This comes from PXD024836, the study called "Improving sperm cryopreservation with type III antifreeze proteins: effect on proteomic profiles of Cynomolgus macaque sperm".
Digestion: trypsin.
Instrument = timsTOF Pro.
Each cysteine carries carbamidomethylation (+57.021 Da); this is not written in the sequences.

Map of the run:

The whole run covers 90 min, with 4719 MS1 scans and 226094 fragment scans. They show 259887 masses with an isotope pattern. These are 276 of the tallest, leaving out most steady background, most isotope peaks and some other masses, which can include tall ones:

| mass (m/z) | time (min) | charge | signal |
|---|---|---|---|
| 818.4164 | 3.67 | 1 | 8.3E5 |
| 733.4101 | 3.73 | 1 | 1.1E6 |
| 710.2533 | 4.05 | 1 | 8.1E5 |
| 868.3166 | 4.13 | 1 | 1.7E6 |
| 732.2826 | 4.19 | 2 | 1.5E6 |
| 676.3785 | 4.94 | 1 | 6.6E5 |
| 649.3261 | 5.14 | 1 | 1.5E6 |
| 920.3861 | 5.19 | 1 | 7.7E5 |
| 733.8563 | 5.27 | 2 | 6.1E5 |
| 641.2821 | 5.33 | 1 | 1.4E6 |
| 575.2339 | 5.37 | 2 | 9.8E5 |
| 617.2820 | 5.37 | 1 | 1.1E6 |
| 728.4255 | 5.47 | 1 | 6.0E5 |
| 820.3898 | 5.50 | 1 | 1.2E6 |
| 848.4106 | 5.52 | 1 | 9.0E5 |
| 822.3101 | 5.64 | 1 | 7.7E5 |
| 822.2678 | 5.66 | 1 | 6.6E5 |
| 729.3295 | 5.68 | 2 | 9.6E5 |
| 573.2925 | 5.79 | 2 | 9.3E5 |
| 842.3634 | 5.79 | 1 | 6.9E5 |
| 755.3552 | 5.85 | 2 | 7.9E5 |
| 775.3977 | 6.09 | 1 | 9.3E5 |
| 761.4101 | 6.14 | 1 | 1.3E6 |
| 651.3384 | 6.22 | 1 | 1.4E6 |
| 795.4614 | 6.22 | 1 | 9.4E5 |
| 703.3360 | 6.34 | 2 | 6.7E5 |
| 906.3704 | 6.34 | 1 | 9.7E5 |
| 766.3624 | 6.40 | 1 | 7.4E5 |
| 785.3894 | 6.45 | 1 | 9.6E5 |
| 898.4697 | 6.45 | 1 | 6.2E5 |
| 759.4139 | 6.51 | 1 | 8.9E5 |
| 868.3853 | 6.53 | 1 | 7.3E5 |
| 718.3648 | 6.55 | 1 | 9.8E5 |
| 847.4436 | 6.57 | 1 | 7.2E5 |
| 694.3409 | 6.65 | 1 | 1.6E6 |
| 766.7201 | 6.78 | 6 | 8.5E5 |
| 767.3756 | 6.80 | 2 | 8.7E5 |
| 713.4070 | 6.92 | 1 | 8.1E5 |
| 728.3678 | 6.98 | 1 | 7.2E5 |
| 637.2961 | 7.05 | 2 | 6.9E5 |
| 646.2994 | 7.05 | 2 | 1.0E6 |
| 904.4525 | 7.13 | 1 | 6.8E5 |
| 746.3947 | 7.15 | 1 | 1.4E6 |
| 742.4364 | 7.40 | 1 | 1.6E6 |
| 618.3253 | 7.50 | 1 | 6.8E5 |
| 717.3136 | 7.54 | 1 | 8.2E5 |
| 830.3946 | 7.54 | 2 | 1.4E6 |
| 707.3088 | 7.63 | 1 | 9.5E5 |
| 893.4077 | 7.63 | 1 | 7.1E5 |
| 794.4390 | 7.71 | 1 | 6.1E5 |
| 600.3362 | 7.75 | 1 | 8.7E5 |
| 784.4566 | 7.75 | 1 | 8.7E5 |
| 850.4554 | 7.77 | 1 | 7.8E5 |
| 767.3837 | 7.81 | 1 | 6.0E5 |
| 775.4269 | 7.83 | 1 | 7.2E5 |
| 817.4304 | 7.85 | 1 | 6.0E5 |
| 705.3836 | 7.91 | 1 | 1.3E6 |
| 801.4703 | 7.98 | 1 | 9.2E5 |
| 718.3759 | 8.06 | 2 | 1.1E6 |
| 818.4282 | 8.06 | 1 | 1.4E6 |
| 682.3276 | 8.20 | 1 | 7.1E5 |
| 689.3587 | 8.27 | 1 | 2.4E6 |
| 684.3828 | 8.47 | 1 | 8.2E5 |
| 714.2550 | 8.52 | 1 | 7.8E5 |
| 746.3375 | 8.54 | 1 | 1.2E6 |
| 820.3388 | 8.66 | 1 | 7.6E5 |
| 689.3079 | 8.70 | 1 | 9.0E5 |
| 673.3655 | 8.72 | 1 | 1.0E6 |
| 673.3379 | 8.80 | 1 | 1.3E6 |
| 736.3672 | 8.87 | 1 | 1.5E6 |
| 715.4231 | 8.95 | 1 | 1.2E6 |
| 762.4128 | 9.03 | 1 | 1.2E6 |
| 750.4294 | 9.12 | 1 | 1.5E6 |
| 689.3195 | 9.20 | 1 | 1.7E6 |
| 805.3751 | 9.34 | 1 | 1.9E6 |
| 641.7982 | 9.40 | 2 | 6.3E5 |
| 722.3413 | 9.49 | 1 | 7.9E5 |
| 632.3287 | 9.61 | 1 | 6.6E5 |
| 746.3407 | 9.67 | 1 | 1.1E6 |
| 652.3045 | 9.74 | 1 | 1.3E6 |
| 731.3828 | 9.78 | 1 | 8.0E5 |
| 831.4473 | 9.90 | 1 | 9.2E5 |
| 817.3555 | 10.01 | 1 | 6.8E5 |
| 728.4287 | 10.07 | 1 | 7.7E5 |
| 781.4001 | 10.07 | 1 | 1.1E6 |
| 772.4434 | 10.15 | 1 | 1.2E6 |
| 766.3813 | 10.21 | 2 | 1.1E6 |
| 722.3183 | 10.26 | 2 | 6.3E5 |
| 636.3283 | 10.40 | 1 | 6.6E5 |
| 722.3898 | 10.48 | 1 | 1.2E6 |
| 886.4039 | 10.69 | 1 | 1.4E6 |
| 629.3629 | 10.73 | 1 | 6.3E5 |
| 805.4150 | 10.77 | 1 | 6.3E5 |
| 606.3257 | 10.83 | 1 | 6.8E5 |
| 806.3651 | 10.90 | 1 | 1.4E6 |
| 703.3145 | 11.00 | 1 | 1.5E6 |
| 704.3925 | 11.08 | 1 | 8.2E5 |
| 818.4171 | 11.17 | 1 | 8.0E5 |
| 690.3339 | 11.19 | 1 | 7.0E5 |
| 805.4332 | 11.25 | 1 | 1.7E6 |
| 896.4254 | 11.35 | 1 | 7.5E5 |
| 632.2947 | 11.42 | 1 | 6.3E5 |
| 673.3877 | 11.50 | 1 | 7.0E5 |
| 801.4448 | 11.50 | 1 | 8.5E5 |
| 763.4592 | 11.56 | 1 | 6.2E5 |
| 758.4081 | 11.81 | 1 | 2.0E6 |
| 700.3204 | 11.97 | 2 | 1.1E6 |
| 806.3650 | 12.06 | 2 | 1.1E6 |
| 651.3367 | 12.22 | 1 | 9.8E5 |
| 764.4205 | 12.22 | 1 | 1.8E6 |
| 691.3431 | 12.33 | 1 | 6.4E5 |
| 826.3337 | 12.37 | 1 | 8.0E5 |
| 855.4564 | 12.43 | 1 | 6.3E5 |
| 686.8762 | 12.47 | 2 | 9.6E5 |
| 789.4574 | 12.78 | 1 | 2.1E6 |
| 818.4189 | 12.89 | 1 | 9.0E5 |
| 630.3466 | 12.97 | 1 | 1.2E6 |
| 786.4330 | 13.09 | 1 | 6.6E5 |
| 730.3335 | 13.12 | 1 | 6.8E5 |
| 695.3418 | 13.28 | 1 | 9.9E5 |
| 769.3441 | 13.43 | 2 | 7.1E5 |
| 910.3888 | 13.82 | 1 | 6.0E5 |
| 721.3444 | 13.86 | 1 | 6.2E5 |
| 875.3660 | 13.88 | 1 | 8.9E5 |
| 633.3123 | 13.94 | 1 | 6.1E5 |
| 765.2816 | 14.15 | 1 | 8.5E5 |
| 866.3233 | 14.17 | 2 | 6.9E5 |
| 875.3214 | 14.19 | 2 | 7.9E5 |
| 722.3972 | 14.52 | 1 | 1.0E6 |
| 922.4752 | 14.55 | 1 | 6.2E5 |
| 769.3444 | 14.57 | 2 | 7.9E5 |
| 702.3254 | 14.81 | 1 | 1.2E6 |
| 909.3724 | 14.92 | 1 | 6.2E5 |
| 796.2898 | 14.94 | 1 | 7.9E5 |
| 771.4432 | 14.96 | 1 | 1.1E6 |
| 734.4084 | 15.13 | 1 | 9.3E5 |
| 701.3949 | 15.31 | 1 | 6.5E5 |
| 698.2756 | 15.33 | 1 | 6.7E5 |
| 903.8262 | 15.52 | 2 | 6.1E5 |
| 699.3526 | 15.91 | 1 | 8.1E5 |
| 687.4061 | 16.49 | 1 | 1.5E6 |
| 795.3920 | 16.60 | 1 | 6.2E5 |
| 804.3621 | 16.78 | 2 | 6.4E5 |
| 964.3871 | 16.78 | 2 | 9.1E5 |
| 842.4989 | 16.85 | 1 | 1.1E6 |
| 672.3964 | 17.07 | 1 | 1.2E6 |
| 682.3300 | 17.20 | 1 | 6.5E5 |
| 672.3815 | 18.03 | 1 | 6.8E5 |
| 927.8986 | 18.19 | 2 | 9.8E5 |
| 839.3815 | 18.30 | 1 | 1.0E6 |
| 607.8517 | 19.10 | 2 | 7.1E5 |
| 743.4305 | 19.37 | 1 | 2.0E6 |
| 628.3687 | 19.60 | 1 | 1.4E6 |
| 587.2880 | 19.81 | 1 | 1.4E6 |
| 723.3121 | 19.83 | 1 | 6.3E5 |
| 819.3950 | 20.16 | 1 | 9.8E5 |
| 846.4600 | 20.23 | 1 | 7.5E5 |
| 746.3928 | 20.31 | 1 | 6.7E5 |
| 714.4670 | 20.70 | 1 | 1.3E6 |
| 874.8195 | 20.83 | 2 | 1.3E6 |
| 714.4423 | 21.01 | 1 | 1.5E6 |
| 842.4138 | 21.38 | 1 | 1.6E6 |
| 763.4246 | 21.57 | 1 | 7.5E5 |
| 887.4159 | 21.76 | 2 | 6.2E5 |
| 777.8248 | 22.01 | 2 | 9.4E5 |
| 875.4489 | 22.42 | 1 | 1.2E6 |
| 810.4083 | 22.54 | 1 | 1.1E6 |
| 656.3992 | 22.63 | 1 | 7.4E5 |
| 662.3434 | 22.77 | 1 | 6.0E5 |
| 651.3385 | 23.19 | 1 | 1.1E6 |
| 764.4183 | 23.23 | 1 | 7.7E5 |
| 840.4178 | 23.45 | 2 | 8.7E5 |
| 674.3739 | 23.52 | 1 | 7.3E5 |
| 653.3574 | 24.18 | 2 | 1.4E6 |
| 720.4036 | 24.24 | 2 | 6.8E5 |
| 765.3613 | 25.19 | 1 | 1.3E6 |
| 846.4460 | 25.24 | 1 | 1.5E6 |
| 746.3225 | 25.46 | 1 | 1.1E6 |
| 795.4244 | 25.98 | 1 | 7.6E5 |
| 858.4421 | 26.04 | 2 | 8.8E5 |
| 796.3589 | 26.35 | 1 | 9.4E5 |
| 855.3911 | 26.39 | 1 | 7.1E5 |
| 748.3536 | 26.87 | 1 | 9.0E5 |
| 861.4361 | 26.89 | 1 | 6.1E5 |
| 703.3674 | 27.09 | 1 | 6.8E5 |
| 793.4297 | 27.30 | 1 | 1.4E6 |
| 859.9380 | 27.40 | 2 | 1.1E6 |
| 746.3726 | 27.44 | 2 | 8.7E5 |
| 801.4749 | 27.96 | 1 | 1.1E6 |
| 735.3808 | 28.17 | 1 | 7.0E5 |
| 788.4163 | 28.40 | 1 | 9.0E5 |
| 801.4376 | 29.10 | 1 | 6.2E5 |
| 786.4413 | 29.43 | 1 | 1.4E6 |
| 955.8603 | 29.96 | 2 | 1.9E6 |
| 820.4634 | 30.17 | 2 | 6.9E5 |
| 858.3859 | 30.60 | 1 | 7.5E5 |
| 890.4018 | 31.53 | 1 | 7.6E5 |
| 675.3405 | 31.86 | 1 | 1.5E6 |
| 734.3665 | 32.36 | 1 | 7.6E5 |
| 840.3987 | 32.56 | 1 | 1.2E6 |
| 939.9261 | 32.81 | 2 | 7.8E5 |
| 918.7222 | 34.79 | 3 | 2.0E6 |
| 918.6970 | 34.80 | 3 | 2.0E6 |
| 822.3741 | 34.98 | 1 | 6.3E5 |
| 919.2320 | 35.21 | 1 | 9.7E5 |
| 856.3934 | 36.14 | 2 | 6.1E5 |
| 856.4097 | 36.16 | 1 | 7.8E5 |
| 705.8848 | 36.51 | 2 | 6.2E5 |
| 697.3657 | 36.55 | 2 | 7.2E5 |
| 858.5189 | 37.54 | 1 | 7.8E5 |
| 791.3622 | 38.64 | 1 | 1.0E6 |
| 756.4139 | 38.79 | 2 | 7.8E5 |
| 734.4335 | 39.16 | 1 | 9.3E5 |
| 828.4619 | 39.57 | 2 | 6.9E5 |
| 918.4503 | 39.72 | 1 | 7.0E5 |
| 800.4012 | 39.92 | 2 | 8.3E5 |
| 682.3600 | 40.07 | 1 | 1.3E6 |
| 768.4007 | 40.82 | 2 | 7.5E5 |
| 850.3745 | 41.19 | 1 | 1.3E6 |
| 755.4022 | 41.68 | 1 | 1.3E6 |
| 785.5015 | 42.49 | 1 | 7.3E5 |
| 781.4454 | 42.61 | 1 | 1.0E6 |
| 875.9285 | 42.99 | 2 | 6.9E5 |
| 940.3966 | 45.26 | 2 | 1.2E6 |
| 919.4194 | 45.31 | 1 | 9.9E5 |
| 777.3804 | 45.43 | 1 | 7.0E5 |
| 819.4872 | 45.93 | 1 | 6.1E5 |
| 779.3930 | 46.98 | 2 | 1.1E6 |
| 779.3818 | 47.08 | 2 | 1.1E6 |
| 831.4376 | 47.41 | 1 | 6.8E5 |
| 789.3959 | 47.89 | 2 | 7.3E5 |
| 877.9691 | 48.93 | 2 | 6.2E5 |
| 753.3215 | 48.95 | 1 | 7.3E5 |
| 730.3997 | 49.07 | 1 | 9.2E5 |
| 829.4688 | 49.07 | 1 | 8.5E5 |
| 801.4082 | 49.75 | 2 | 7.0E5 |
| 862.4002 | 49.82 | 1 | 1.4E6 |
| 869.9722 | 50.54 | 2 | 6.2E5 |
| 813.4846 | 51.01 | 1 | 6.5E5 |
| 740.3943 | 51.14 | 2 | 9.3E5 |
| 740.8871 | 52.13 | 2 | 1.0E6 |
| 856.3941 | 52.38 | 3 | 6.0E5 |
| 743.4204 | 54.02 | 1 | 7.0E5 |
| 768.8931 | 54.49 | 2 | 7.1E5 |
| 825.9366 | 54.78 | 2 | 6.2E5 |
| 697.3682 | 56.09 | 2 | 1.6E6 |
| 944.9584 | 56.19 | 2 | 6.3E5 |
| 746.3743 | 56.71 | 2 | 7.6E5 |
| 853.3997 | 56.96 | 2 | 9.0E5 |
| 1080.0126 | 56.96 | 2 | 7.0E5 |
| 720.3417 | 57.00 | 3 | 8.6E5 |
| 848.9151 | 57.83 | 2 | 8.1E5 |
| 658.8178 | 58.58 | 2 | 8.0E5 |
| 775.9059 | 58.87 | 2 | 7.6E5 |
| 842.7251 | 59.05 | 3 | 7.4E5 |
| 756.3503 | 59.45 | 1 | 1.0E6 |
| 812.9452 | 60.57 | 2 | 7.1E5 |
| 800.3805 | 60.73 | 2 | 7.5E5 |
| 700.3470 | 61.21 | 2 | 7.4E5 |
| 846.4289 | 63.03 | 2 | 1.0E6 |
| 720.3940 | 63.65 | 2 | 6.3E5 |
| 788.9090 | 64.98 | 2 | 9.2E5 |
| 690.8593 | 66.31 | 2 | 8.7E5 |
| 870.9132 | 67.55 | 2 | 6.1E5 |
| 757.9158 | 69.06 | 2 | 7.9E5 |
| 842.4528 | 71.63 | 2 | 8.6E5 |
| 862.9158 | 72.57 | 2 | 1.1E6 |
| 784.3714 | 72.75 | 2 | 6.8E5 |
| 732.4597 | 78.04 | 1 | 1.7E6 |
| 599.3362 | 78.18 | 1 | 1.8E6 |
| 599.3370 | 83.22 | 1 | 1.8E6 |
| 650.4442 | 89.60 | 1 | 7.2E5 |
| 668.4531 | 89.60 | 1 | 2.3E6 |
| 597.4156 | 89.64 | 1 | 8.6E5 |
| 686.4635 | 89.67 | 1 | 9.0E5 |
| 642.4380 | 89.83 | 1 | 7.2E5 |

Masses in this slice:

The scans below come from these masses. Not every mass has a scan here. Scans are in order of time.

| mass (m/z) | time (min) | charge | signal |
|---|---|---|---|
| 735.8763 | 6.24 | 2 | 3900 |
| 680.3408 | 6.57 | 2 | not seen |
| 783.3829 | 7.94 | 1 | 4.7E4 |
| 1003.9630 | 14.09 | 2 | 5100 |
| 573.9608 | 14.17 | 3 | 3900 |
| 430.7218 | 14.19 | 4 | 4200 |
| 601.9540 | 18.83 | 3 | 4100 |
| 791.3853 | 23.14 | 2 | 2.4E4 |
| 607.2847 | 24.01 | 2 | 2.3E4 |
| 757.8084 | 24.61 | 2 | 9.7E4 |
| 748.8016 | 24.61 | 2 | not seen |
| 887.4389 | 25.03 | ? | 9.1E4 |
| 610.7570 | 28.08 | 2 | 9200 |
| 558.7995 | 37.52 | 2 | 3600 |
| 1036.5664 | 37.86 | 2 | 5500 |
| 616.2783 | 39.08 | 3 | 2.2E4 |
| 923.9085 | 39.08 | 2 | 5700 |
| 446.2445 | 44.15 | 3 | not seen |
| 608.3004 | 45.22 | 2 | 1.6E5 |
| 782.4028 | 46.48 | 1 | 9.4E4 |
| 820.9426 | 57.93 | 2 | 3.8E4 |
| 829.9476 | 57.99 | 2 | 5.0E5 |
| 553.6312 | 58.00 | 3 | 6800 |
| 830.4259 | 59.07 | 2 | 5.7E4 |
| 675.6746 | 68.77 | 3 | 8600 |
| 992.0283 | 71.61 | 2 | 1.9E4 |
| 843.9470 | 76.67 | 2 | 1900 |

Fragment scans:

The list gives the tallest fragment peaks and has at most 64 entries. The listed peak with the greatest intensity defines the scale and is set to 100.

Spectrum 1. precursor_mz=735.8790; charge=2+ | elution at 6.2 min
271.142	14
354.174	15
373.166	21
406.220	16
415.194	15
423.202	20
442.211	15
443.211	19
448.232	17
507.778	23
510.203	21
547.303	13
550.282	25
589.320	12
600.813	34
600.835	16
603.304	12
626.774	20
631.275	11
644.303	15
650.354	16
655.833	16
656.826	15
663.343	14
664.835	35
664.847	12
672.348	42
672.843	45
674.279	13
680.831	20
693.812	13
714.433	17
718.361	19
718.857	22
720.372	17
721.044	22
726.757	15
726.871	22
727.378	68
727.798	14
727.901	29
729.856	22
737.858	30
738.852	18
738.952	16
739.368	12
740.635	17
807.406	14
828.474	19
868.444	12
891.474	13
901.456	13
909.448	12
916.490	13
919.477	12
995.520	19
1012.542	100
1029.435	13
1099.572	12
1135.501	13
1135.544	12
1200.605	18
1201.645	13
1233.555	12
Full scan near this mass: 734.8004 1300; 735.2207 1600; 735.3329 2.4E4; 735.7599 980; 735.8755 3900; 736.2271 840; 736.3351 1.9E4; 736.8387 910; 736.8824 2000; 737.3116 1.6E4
Proposed sequence: AAQTSPSPKAGAATGR
ID confidence: strong, 90%
Other contenders: none
Marked peaks:
* 271.142 = b3
* 354.174 = b4-H2O
* 373.166 = internal TSPS
* 406.220 = y9-NH3^2
* 550.282 = y12^2
* 600.813 = y13^2
* 603.304 = y7
* 655.833 = y14-H2O^2
* 664.847 = y14^2
* 726.871 = parent-H2O^2
* 727.378 = parent-NH3^2
* 828.474 = y9
* 868.444 = b9
* 995.520 = y11-NH3
* 1012.542 = y11
* 1099.572 = y12
* 1200.605 = y13

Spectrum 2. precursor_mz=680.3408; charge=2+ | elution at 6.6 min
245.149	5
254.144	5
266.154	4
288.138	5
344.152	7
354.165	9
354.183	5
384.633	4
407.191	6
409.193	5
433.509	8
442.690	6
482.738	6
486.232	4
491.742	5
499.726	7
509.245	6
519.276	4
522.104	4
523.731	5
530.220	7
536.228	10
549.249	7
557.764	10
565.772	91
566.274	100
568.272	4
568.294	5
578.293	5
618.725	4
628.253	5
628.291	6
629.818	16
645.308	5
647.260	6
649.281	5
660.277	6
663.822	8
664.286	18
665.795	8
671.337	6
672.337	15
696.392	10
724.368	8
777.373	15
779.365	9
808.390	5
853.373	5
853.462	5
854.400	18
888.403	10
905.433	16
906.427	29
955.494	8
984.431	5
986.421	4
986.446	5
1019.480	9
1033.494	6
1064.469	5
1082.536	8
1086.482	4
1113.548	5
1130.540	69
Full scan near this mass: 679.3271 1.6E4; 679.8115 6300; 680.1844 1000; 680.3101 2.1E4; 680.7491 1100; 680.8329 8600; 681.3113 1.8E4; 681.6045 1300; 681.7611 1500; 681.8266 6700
Proposed sequence: TKPQQLQEEMK
ID confidence: very strong, 99%
Other contenders: none
Marked peaks:
* 407.191 = y3
* 536.228 = y4
* 565.772 = y9^2
* 566.274 = y9^2 M+1
* 629.818 = y10^2
* 647.260 = y5-NH3
* 664.286 = y5
* 671.337 = parent-H2O^2
* 696.392 = b6
* 777.373 = y6
* 888.403 = y7-NH3
* 905.433 = y7
* 1033.494 = y8
* 1082.536 = b9
* 1130.540 = y9

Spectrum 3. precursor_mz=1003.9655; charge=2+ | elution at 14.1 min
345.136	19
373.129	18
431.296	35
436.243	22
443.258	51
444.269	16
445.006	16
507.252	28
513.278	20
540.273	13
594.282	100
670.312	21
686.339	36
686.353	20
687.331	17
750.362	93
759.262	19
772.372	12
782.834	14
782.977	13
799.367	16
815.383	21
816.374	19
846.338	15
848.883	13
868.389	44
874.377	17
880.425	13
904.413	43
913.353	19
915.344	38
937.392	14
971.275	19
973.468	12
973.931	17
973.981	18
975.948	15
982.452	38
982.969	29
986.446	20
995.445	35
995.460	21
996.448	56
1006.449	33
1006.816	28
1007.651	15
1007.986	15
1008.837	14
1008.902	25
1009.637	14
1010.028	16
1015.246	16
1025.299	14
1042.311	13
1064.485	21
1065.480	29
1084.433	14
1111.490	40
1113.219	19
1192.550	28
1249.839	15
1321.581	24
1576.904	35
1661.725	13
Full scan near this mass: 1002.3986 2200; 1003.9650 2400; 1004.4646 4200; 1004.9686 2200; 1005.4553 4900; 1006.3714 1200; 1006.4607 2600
Proposed sequence: VTAK[Carbamyl]NEEQGQEGVSCLSK
ID confidence: weak, 40%
Other contenders: something unlisted - weak, 60%
Marked peaks:
* 373.129 = internal NEE
* 443.258 = b4
* 507.252 = y4
* 540.273 = b5-NH3
* 594.282 = y5
* 686.353 = b6
* 750.362 = y7
* 782.834 = y14^2
* 815.383 = b7
* 868.389 = y15^2
* 982.452 = b9-H2O
* 995.460 = parent-NH3^2
* 1064.485 = y10
* 1111.490 = b10-NH3
* 1192.550 = y11
* 1321.581 = y12

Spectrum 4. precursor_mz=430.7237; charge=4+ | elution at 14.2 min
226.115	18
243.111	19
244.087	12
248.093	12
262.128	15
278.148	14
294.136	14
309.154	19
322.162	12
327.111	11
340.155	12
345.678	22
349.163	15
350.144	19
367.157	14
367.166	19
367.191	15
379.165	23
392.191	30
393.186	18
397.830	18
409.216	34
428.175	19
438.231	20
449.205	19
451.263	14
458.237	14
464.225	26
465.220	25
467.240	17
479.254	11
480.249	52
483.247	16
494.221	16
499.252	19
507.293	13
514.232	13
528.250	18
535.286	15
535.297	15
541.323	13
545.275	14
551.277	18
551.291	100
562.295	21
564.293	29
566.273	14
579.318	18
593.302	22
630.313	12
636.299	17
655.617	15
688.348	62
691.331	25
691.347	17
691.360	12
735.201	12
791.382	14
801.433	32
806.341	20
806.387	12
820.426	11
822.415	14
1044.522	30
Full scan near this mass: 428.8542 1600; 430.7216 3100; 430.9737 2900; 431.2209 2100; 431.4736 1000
Proposed sequence: PQTHVIENLHAAAYR
ID confidence: very strong, 99%
Other contenders: none
Marked peaks:
* 226.115 = b2
* 309.154 = b3-H2O
* 392.191 = y3-NH3
* 409.216 = y3
* 451.263 = internal THVI
* 458.237 = y8^2
* 464.225 = b4
* 480.249 = y4
* 545.275 = b5-H2O
* 551.291 = y5
* 579.318 = y10^2
* 688.348 = y6
* 801.433 = y7
* 1044.522 = y9

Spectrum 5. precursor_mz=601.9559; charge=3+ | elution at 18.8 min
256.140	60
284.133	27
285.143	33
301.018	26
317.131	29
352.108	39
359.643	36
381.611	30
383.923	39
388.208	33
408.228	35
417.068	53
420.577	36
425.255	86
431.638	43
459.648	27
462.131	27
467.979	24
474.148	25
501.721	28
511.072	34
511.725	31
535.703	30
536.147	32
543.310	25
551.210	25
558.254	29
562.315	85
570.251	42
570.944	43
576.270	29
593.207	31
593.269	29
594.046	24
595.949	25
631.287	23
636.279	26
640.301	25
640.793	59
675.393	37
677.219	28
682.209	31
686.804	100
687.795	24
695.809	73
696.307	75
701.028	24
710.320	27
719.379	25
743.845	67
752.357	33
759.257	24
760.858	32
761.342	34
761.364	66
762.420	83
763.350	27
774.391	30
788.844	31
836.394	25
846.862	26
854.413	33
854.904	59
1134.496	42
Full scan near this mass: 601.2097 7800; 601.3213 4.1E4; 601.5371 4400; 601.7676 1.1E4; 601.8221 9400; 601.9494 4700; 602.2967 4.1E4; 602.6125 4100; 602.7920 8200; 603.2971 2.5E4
Proposed sequence: PWLQQDNCSLHHLR
ID confidence: strong, 90%
Other contenders: none
Marked peaks:
* 256.140 = a2
* 284.133 = b2
* 408.228 = y3-NH3
* 425.255 = y3
* 562.315 = y4
* 576.270 = y9^2
* 595.949 = parent-H2O^3
* 631.287 = y10-H2O^2
* 640.301 = y10^2
* 675.393 = y5
* 695.809 = y11-NH3^2
* 696.307 = y11-NH3^2 M+1
* 752.357 = y12-NH3^2
* 760.858 = y12^2
* 762.420 = y6
* 1134.496 = y9-NH3

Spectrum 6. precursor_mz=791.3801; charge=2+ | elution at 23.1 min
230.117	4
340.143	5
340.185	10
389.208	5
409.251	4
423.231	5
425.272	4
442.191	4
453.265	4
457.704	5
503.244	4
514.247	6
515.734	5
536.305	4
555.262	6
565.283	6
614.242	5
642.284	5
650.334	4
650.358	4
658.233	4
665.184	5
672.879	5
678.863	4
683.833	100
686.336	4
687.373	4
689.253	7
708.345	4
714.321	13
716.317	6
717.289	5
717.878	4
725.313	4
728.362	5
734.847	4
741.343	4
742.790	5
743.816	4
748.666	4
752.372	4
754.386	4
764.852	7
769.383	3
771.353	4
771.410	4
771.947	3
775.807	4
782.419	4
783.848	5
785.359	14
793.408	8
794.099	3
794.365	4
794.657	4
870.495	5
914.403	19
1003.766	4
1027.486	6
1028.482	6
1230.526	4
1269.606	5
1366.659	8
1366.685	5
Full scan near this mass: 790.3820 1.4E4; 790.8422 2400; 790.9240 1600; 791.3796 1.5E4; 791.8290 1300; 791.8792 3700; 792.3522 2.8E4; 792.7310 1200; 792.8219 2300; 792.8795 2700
Proposed sequence: SQPELIEAHICER
ID confidence: very strong, 99%
Other contenders: none
Marked peaks:
* 442.191 = b4
* 453.265 = internal PELI
* 457.704 = y7^2
* 503.244 = b9^2
* 514.247 = y8^2
* 555.262 = b5
* 650.334 = b6-H2O
* 683.833 = y11^2
* 714.321 = y5
* 785.359 = y6
* 914.403 = y7
* 1027.486 = y8
* 1028.482 = y8 M+1
* 1269.606 = y10
* 1366.659 = y11

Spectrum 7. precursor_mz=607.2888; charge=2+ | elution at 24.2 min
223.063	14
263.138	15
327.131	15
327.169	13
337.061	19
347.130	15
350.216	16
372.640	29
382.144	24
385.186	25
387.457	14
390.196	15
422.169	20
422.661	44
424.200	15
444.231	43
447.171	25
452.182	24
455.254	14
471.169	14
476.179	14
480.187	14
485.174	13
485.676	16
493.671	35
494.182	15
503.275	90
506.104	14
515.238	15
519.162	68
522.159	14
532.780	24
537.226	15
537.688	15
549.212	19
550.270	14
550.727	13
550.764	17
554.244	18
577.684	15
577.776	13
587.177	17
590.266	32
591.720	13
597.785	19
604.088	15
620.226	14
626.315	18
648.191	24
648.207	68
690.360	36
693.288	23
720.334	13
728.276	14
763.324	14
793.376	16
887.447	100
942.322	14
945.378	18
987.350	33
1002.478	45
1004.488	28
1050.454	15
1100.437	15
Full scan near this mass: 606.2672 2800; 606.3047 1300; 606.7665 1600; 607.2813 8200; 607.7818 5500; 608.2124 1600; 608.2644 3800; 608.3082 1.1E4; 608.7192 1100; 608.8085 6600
Proposed sequence: NPDPTWLQDK
ID confidence: very strong, 99%
Other contenders: none
Marked peaks:
* 327.131 = b3
* 385.186 = internal PTW
* 390.196 = y3
* 444.231 = y7^2
* 503.275 = y4
* 550.270 = y9^2
* 693.288 = b6-H2O
* 887.447 = y7
* 1002.478 = y8
* 1050.454 = b9-NH3

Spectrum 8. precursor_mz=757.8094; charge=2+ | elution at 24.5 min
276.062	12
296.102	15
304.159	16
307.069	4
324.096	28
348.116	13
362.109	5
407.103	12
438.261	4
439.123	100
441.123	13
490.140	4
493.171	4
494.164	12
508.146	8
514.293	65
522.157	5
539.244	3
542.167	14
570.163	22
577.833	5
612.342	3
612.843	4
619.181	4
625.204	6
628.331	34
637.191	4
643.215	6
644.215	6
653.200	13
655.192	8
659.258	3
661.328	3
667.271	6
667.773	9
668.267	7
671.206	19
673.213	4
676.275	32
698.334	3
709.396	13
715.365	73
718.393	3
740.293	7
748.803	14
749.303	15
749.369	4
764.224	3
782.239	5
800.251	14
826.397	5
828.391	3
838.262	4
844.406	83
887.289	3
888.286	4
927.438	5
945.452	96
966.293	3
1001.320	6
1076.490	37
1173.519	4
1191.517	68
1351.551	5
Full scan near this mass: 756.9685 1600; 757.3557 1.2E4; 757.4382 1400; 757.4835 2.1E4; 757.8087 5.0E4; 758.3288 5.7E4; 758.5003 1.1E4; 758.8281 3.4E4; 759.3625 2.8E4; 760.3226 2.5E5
Proposed sequence: YCDMTESNPLER
ID confidence: very strong, 99%
Other contenders: none
Marked peaks:
* 276.062 = internal CD
* 296.102 = a2
* 304.159 = y2
* 324.096 = b2
* 348.116 = internal DMT
* 407.103 = internal CDM
* 439.123 = b3
* 508.146 = internal CDMT
* 514.293 = y4
* 542.167 = a4
* 570.163 = b4
* 628.331 = y5
* 643.215 = a5
* 653.200 = b5-H2O
* 667.271 = y11-H2O^2
* 667.773 = y11-H2O^2 M+1
* 671.206 = b5
* 676.275 = y11^2
* 698.334 = y6-NH3
* 715.365 = y6
* 748.803 = parent-H2O^2
* 749.303 = parent-NH3^2
* 782.239 = b6-H2O
* 800.251 = b6
* 826.397 = y7-H2O
* 844.406 = y7
* 887.289 = b7
* 927.438 = y8-H2O
* 945.452 = y8
* 1001.320 = b8
* 1076.490 = y9
* 1173.519 = y10-H2O
* 1191.517 = y10
* 1351.551 = y11

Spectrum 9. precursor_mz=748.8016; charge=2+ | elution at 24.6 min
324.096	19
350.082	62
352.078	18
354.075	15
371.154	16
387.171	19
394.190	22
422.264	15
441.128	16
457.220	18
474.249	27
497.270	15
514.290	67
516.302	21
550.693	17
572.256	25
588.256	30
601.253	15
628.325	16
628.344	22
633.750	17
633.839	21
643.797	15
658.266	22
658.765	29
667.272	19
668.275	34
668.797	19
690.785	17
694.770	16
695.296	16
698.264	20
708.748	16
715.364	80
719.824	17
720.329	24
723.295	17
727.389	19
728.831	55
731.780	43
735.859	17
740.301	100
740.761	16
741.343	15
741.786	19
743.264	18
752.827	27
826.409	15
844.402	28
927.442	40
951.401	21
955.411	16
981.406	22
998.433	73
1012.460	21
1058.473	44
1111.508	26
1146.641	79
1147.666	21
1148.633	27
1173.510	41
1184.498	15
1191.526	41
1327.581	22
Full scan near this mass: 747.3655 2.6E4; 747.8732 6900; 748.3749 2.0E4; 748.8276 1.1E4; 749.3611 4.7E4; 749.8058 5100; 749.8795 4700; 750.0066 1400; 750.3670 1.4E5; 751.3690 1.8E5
Relative to scan 8, this peptide measures about 18.02 Da lighter. Shared peaks include scan 8's b2, y4, y5, y6 and y7. Moved by the same mass, divided by the ion's charge: scan 8's y8 to 927.442, y9 to 1058.473, y10 to 1173.510, y11^2 to 667.272.
Proposed sequence: YCDMT[Dehydrated]ESNPLER
ID confidence: strong, 90%
Other contenders: none
Marked peaks:
* 324.096 = b2
* 497.270 = y4-NH3
* 514.290 = y4
* 628.344 = y5
* 658.266 = y11-H2O^2
* 658.765 = y11-NH3^2
* 667.272 = y11^2
* 715.364 = y6
* 740.301 = parent-NH3^2
* 826.409 = y7-H2O
* 844.402 = y7
* 927.442 = y8
* 1058.473 = y9
* 1173.510 = y10

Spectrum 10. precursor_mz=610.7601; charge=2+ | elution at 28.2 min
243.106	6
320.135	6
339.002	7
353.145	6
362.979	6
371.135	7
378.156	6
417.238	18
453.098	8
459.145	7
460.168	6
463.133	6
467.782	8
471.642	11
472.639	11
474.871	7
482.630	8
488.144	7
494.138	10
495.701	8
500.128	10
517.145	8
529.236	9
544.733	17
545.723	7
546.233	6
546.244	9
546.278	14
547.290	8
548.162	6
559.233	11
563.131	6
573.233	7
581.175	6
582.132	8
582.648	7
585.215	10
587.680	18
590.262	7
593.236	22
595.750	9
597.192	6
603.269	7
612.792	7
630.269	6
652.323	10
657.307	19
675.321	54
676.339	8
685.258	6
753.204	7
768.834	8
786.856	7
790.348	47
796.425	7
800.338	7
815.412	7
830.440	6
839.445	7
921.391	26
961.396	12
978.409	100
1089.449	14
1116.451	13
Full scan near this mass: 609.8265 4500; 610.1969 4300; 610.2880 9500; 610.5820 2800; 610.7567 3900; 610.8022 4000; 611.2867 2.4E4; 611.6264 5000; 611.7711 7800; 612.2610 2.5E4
Proposed sequence: NQGMDEELER
ID confidence: very strong, 99%
Other contenders: none
Marked peaks:
* 243.106 = b2
* 417.238 = y3
* 544.733 = y9-H2O^2
* 546.278 = y4
* 657.307 = y5-H2O
* 675.321 = y5
* 790.348 = y6
* 921.391 = y7
* 978.409 = y8
* 1089.449 = y9-NH3

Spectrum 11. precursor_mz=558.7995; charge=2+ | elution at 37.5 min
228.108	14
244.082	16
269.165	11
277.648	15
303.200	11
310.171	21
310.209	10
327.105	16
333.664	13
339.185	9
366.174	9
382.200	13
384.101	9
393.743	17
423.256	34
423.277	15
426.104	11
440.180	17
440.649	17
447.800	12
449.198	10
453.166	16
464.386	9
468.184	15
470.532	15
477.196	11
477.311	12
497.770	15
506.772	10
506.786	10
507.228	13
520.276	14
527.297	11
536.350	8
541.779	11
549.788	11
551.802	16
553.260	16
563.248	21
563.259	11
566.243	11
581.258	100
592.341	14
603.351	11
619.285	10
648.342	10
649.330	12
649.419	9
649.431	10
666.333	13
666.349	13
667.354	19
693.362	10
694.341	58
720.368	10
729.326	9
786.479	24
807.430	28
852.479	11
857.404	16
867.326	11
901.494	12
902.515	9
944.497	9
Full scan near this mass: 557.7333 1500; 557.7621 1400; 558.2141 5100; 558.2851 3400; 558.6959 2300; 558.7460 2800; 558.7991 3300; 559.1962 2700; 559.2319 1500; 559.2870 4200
Proposed sequence: SQDHLLIYK
ID confidence: very strong, 98%
Other contenders: none
Marked peaks:
* 310.171 = y2
* 366.174 = internal DHL
* 393.743 = y6^2
* 423.256 = y3
* 468.184 = b4
* 477.311 = internal HLLI
* 506.772 = y8-NH3^2
* 536.350 = y4
* 549.788 = parent-H2O^2
* 563.259 = b5-H2O
* 581.258 = b5
* 649.431 = y5
* 666.349 = a6
* 694.341 = b6
* 786.479 = y6
* 807.430 = b7
* 901.494 = y7

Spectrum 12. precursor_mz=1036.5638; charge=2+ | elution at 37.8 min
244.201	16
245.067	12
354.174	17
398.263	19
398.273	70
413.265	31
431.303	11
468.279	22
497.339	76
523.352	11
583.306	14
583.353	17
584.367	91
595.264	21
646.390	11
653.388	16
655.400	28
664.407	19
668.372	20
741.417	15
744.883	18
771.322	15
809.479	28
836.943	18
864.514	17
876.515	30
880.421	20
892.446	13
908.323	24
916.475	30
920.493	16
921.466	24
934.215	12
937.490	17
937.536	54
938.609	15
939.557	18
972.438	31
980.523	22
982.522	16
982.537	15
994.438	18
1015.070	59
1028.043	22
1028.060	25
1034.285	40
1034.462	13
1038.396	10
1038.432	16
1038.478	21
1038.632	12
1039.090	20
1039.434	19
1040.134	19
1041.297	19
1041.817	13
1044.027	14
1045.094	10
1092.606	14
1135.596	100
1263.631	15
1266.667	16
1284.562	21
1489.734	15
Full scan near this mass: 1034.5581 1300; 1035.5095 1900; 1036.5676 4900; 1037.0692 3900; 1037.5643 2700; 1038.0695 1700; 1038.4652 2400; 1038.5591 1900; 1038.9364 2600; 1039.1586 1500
Proposed sequence: LLK[Carbamyl]VSPQQPGPSGSAPQLPK
ID confidence: very weak, 25%
Other contenders: [Carbamyl]-LLKVSPQQPGPSGSAPQLPK - very weak, 15%; something unlisted - weak, 60%
Marked peaks (first sequence):
* 354.174 = internal PQQ
* 398.273 = b3
* 468.279 = y4-NH3
* 497.339 = b4
* 584.367 = b5
* 653.388 = y6
* 744.883 = y15^2
* 809.479 = b7
* 937.536 = b8
* 1028.060 = parent-NH3^2
* 1135.596 = y12

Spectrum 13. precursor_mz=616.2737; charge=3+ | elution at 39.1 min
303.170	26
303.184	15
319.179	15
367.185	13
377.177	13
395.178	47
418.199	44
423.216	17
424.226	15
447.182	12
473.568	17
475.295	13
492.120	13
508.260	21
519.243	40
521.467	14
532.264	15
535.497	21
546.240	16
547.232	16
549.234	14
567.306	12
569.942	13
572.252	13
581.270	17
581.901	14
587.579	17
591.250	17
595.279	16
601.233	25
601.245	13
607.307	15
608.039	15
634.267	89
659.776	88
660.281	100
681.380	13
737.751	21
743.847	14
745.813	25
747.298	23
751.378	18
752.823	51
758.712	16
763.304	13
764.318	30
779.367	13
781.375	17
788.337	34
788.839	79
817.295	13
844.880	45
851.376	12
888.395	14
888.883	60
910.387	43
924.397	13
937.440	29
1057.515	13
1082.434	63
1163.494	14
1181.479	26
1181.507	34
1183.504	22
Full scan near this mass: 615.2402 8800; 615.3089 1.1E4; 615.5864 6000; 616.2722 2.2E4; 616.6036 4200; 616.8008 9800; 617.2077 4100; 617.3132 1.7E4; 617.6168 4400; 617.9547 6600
Proposed sequence: ASLAWHVGDFEDTDQR
ID confidence: very strong, 99%
Other contenders: none
Marked peaks:
* 303.170 = y2
* 395.178 = internal AWH
* 418.199 = y3
* 447.182 = y7-NH3^2
* 508.260 = internal LAWH
* 519.243 = y4
* 591.250 = y10^2
* 634.267 = y5
* 659.776 = y11^2
* 660.281 = y11^2 M+1
* 752.823 = y12^2
* 763.304 = y6
* 788.337 = y13^2
* 844.880 = y14^2
* 888.395 = y15^2
* 910.387 = y7
* 937.440 = b9
* 1082.434 = y9
* 1163.494 = y10-H2O
* 1181.507 = y10

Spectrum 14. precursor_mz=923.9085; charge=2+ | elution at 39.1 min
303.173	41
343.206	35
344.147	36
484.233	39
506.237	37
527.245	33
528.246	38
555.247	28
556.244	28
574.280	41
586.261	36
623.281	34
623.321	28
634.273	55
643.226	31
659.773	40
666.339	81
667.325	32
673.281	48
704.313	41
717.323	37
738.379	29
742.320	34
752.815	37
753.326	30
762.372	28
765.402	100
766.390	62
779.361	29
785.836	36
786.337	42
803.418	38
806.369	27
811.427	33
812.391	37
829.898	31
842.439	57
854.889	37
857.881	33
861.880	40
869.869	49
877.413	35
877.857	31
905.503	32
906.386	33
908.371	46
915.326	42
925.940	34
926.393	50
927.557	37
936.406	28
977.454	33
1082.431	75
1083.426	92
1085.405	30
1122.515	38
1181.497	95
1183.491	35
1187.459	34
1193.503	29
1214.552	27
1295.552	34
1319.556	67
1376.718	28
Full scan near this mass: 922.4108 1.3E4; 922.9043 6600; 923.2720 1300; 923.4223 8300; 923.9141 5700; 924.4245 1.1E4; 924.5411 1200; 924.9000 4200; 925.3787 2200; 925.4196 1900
Same neutral mass as scan 13, at another charge and at about the same time. Shared peaks include scan 13's y2, y5, y9, y10, y11^2 and y12^2.
Proposed sequence: ASLAWHVGDFEDTDQR
ID confidence: strong, 90%
Other contenders: none
Marked peaks:
* 303.173 = y2
* 634.273 = y5
* 659.773 = y11^2
* 666.339 = b6
* 752.815 = y12^2
* 765.402 = b7
* 1082.431 = y9
* 1083.426 = y9 M+1
* 1181.497 = y10

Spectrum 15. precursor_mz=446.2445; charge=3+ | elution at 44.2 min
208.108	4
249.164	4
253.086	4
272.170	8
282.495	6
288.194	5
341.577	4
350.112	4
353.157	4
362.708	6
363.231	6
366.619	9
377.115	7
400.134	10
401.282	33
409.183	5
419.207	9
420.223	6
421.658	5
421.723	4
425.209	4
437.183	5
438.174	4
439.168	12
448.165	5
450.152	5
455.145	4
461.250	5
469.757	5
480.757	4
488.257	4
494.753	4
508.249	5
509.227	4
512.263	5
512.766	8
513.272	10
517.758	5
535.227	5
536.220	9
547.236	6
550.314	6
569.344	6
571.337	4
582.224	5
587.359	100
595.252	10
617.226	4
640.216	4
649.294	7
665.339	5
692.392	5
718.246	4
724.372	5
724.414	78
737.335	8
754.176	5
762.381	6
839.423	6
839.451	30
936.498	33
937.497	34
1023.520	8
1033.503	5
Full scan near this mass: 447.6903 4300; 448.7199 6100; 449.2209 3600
Proposed sequence: TVLSPDHWILR
ID confidence: very strong, 99%
Other contenders: none
Marked peaks:
* 288.194 = y2
* 362.708 = y5^2
* 401.282 = y3
* 420.223 = y6^2
* 439.168 = internal DHW
* 512.263 = y8^2
* 536.220 = internal PDHW
* 569.344 = y4-H2O
* 587.359 = y4
* 724.414 = y5
* 762.381 = internal PDHWIL
* 839.451 = y6
* 936.498 = y7
* 937.497 = y7 M+1
* 1023.520 = y8

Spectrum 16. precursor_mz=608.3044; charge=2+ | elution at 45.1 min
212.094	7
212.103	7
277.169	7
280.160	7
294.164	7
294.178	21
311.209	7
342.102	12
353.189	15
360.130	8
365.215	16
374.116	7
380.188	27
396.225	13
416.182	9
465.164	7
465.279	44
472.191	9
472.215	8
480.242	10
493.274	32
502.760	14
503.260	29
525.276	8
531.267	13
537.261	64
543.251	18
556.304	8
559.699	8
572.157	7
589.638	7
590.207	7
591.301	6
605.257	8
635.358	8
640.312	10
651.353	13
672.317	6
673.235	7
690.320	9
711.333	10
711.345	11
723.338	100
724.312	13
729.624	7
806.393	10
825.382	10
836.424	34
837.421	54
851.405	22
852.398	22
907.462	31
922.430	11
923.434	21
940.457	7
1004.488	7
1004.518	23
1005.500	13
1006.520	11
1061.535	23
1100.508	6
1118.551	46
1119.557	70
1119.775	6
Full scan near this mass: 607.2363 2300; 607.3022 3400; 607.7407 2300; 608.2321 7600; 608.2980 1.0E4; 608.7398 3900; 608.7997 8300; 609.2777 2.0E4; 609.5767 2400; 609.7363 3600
Proposed sequence: PGGPALWGDAFK
ID confidence: very strong, 99%
Other contenders: none
Marked peaks:
* 212.103 = b3
* 294.178 = y2
* 365.215 = y3
* 380.188 = b5
* 465.279 = a6
* 472.215 = internal LWGD
* 480.242 = y4
* 493.274 = b6
* 502.760 = y9^2
* 525.276 = internal PALWG
* 531.267 = y10^2
* 537.261 = y5
* 723.338 = y6
* 836.424 = y7
* 851.405 = b9
* 907.462 = y8
* 922.430 = b10
* 1004.518 = y9
* 1061.535 = y10
* 1118.551 = y11

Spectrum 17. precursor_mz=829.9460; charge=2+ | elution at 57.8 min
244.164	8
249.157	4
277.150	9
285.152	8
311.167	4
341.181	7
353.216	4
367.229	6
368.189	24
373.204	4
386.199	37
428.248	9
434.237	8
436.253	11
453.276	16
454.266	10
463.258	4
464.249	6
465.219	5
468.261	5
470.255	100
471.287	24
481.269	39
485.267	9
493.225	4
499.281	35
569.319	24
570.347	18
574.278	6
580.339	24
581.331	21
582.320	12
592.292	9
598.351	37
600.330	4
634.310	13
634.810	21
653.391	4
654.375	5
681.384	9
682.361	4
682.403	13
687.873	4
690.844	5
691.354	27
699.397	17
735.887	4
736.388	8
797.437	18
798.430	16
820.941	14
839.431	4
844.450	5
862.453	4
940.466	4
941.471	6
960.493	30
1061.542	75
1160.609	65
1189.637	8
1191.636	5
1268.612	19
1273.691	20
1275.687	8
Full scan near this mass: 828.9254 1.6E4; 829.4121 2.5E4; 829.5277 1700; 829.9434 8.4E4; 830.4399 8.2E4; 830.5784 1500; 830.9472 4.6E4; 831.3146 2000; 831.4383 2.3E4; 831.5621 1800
Proposed sequence: GINTLVTYDLVPEPK
ID confidence: very strong, 99%
Other contenders: none
Marked peaks:
* 244.164 = y2
* 285.152 = b3
* 368.189 = b4-H2O
* 373.204 = y3
* 386.199 = b4
* 428.248 = internal NTLV
* 470.255 = y4
* 471.287 = a5
* 481.269 = b5-H2O
* 493.225 = internal TYDL
* 499.281 = b5
* 569.319 = y5
* 580.339 = b6-H2O
* 598.351 = b6
* 681.384 = b7-H2O
* 682.361 = b7-NH3
* 682.403 = y6
* 687.873 = y12^2
* 699.397 = b7
* 735.887 = y13-H2O^2
* 736.388 = y13-NH3^2
* 797.437 = y7
* 820.941 = parent-H2O^2
* 844.450 = b8-H2O
* 862.453 = b8
* 960.493 = y8
* 1061.542 = y9
* 1160.609 = y10
* 1189.637 = b11
* 1273.691 = y11

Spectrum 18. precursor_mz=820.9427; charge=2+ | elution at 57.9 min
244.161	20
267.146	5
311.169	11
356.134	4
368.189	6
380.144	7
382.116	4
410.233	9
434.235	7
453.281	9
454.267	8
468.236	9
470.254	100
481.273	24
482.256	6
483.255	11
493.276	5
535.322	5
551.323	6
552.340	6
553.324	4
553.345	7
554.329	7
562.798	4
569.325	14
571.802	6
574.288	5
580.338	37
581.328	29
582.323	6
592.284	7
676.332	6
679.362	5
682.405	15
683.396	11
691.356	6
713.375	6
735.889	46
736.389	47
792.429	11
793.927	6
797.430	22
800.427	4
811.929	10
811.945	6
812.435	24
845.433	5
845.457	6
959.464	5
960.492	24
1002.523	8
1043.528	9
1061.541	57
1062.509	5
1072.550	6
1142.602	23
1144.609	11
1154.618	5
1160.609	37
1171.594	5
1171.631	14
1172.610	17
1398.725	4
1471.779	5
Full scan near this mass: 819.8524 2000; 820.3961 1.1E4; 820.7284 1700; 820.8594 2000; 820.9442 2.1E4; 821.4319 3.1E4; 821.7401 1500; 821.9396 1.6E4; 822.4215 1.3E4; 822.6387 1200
Against scan 17, the neutral mass is about 18.01 Da lighter. Shared peaks include that scan's y2, y4, y5, y6, y7, y8, y9 and y10. Moved by the same mass: scan 17's b4 to 368.189, b5 to 481.273, b6 to 580.338, b11 to 1171.631.
Proposed sequence: GINT[Dehydrated]LVTYDLVPEPK
ID confidence: moderate, 80%
Other contenders: something unlisted - very weak, 20%
Marked peaks:
* 244.161 = y2
* 267.146 = b3-H2O
* 311.169 = internal INT[Dehydrated]
* 368.189 = b4
* 380.144 = internal TYD
* 410.233 = internal NT[Dehydrated]LV
* 453.281 = a5
* 470.254 = y4
* 481.273 = b5
* 569.325 = y5
* 571.802 = y10-H2O^2
* 580.338 = b6
* 682.405 = y6
* 735.889 = y13^2
* 736.389 = y13^2 M+1
* 792.429 = y14^2
* 797.430 = y7
* 811.945 = parent-H2O^2
* 812.435 = parent-NH3^2
* 959.464 = b9
* 960.492 = y8
* 1043.528 = y9-H2O
* 1061.541 = y9
* 1072.550 = b10
* 1142.602 = y10-H2O
* 1160.609 = y10
* 1171.631 = b11

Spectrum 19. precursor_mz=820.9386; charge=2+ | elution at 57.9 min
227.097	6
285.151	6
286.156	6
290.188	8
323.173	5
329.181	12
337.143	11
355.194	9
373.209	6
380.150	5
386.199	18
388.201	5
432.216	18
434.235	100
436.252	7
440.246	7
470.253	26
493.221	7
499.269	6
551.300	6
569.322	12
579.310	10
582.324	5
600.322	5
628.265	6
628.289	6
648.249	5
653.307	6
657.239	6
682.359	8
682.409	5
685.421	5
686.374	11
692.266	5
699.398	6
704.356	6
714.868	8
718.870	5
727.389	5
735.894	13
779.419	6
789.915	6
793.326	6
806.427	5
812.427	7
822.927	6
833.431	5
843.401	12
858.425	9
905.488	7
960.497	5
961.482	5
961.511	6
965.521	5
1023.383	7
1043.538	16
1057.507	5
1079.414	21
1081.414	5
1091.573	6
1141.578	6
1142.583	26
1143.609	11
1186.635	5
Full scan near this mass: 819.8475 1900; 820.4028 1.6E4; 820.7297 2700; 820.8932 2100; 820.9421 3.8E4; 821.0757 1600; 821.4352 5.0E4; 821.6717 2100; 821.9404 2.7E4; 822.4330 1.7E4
Compared with scan 17, this peptide measures about 18.01 Da lighter. The peaks in common include that scan's b3, b4, b7, y3, y4, y5 and y6. Shifted by that mass: that scan's y7 to 779.419, y9 to 1043.538, y10 to 1142.583.
Proposed sequence: GINTLVTYD[Dehydrated]LVPEPK
ID confidence: weak, 50%
Other contenders: GINTLVT[Dehydrated]YDLVPEPK - very weak, 35%
Marked peaks (first sequence):
* 285.151 = b3
* 329.181 = internal INT
* 355.194 = y3-H2O
* 373.209 = y3
* 386.199 = b4
* 470.253 = y4
* 569.322 = y5
* 682.359 = b7-NH3
* 682.409 = y6
* 699.398 = b7
* 727.389 = y13-NH3^2
* 735.894 = y13^2
* 779.419 = y7
* 812.427 = parent-NH3^2
* 1043.538 = y9
* 1142.583 = y10

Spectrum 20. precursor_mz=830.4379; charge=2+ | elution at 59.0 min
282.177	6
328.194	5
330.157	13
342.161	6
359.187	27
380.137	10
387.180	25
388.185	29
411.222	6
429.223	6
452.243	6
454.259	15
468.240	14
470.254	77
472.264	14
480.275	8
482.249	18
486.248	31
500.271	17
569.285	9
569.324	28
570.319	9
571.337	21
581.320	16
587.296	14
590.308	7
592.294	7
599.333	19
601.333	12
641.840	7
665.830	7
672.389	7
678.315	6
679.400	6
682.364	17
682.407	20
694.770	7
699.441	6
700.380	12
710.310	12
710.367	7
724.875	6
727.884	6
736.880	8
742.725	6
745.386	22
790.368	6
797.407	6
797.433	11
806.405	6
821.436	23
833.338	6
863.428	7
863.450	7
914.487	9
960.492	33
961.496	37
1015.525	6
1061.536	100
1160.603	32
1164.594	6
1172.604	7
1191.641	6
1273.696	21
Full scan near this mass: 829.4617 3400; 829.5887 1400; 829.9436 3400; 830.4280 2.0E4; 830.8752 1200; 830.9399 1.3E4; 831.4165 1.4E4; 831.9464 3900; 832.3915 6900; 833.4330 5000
Against scan 17, the neutral mass is about 0.98 Da heavier. Recurring here: scan 17's y4, y5, y6, y7, y8, y9, y10 and y11. Shifted by that mass: scan 17's b4 to 387.180, b5 to 500.271, b6 to 599.333, b7 to 700.380, b8 to 863.450.
Proposed sequence: GIN[Deamidated]TLVTYDLVPEPK
ID confidence: strong, 95%
Other contenders: none
Marked peaks:
* 359.187 = a4
* 387.180 = b4
* 452.243 = y4-H2O
* 470.254 = y4
* 482.249 = b5-H2O
* 500.271 = b5
* 569.324 = y5
* 571.337 = a6
* 581.320 = b6-H2O
* 599.333 = b6
* 672.389 = a7
* 682.364 = b7-H2O
* 682.407 = y6
* 700.380 = b7
* 736.880 = y13-NH3^2
* 745.386 = y13^2
* 797.433 = y7
* 821.436 = parent-H2O^2
* 863.450 = b8
* 960.492 = y8
* 961.496 = y8 M+1
* 1061.536 = y9
* 1160.603 = y10
* 1172.604 = b11-H2O
* 1273.696 = y11

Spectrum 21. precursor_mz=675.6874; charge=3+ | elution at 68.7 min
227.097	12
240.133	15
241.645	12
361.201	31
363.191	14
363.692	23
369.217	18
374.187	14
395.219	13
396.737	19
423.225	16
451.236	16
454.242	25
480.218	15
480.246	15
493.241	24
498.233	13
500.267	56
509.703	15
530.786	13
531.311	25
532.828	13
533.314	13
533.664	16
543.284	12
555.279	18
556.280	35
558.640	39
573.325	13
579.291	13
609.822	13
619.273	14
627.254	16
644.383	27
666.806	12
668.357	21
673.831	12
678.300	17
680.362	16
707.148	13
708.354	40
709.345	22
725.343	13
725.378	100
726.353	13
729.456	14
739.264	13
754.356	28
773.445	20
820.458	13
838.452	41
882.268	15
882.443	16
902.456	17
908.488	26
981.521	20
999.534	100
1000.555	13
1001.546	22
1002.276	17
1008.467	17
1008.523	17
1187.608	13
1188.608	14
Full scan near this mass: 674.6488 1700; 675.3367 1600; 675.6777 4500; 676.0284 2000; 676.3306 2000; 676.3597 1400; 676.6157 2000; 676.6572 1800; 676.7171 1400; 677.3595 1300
Proposed sequence: PTLNELGISTPEELGLDKV
ID confidence: strong, 90%
Other contenders: none
Marked peaks:
* 361.201 = y3
* 500.267 = y9^2
* 531.311 = y5
* 555.279 = b5
* 644.383 = y6
* 668.357 = b6
* 708.354 = b7-NH3
* 725.378 = b7
* 773.445 = y7
* 820.458 = b8-H2O
* 838.452 = b8
* 981.521 = y9-H2O
* 999.534 = y9
* 1008.523 = b10-H2O
* 1187.608 = y11
* 1188.608 = y11 M+1

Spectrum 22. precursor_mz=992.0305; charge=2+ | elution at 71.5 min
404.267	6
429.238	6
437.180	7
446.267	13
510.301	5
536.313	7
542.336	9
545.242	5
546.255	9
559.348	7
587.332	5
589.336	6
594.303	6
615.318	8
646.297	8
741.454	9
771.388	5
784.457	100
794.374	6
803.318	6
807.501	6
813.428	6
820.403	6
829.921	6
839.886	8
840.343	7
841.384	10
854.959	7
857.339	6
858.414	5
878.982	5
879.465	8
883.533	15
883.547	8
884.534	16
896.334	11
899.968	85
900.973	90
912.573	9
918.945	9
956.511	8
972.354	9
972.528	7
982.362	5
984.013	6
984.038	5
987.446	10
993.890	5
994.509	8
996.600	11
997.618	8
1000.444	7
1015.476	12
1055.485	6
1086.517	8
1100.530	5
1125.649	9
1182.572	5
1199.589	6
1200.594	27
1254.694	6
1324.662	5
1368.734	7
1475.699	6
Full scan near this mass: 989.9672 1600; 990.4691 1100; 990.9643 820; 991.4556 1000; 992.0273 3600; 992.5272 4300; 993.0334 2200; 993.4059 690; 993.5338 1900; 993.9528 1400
Proposed sequence: ALPFWNEEIVPQIK[Carbamyl]AGK
ID confidence: moderate, 80%
Other contenders: ALPFWNEEIVPQIKAGK[Carbamyl] - very weak, 5%; something unlisted - very weak, 15%
Marked peaks (first sequence):
* 429.238 = y4-NH3
* 446.267 = y4
* 510.301 = internal PQIK[Carbamyl]
* 545.242 = internal PFWN
* 559.348 = y5
* 587.332 = a5
* 615.318 = b5
* 784.457 = y7
* 841.384 = b7-NH3
* 854.959 = b14^2
* 858.414 = b7
* 883.533 = y8
* 884.534 = y8 M+1
* 899.968 = y15^2
* 956.511 = y16^2
* 987.446 = b8
* 996.600 = y9
* 1100.530 = b9
* 1125.649 = y10
* 1182.572 = b10-NH3
* 1199.589 = b10
* 1254.694 = y11
* 1368.734 = y12

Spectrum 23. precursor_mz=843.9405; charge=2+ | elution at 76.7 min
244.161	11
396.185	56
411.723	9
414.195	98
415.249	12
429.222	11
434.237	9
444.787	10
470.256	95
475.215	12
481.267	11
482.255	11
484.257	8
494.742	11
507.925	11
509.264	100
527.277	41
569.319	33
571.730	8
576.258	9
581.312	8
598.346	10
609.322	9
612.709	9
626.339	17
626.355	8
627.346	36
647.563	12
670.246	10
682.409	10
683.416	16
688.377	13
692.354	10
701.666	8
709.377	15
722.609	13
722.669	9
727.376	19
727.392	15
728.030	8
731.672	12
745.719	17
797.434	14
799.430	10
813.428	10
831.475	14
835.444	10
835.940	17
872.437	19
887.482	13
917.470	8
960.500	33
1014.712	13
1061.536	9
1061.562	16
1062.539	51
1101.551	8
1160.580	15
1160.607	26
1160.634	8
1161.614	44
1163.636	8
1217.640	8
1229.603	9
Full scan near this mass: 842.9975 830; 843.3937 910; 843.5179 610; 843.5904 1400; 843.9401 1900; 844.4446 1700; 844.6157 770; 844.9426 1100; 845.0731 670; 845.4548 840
Relative to scan 17, the neutral mass is about 27.99 Da heavier. The peaks in common include that scan's y2, y4, y5, y6, y7, y8, y9 and y10. Moved by the same mass: scan 17's b4 to 414.195, b5 to 527.277, b6 to 626.355, b7 to 727.392, b11 to 1217.640.
Proposed sequence: [Formyl]-GINTLVTYDLVPEPK
ID confidence: strong, 90%
Other contenders: none
Marked peaks:
* 244.161 = y2
* 396.185 = b4-H2O
* 414.195 = b4
* 415.249 = internal TLVT
* 470.256 = y4
* 509.264 = b5-H2O
* 527.277 = b5
* 569.319 = y5
* 598.346 = a6
* 609.322 = b6-NH3
* 626.355 = b6
* 682.409 = y6
* 709.377 = b7-H2O
* 727.392 = b7
* 797.434 = y7
* 835.444 = parent-NH3^2
* 835.940 = parent-NH3^2 M+1
* 872.437 = b8-H2O
* 960.500 = y8
* 1061.562 = y9
* 1101.551 = b10-NH3
* 1160.607 = y10
* 1217.640 = b11

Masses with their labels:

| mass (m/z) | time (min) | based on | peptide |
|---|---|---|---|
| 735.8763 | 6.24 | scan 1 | AAQTSPSPKAGAATGR |
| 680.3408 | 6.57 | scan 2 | TKPQQLQEEMK |
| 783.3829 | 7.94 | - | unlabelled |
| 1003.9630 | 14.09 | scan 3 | VTAK[Carbamyl]NEEQGQEGVSCLSK (only a guess) |
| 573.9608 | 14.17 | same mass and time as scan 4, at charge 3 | PQTHVIENLHAAAYR |
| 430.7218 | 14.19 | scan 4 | PQTHVIENLHAAAYR |
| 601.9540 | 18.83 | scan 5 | PWLQQDNCSLHHLR |
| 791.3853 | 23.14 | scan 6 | SQPELIEAHICER |
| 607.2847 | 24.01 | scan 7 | NPDPTWLQDK |
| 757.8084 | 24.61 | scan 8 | YCDMTESNPLER |
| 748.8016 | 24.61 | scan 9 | YCDMT[Dehydrated]ESNPLER |
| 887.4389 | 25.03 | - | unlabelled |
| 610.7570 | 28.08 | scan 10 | NQGMDEELER |
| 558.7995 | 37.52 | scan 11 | SQDHLLIYK |
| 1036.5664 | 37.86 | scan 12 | LLK[Carbamyl]VSPQQPGPSGSAPQLPK (only a guess) |
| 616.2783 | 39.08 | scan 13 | ASLAWHVGDFEDTDQR |
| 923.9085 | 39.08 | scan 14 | ASLAWHVGDFEDTDQR |
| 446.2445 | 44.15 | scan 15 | TVLSPDHWILR |
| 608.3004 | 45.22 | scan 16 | PGGPALWGDAFK |
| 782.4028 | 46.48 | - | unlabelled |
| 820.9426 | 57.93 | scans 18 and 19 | GINT[Dehydrated]LVTYDLVPEPK (uncertain) |
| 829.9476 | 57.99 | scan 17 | GINTLVTYDLVPEPK |
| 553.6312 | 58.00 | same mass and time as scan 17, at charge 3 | GINTLVTYDLVPEPK |
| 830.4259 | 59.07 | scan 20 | GIN[Deamidated]TLVTYDLVPEPK |
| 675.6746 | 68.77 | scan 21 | PTLNELGISTPEELGLDKV |
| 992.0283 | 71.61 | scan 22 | ALPFWNEEIVPQIK[Carbamyl]AGK (site uncertain) |
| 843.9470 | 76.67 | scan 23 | [Formyl]-GINTLVTYDLVPEPK |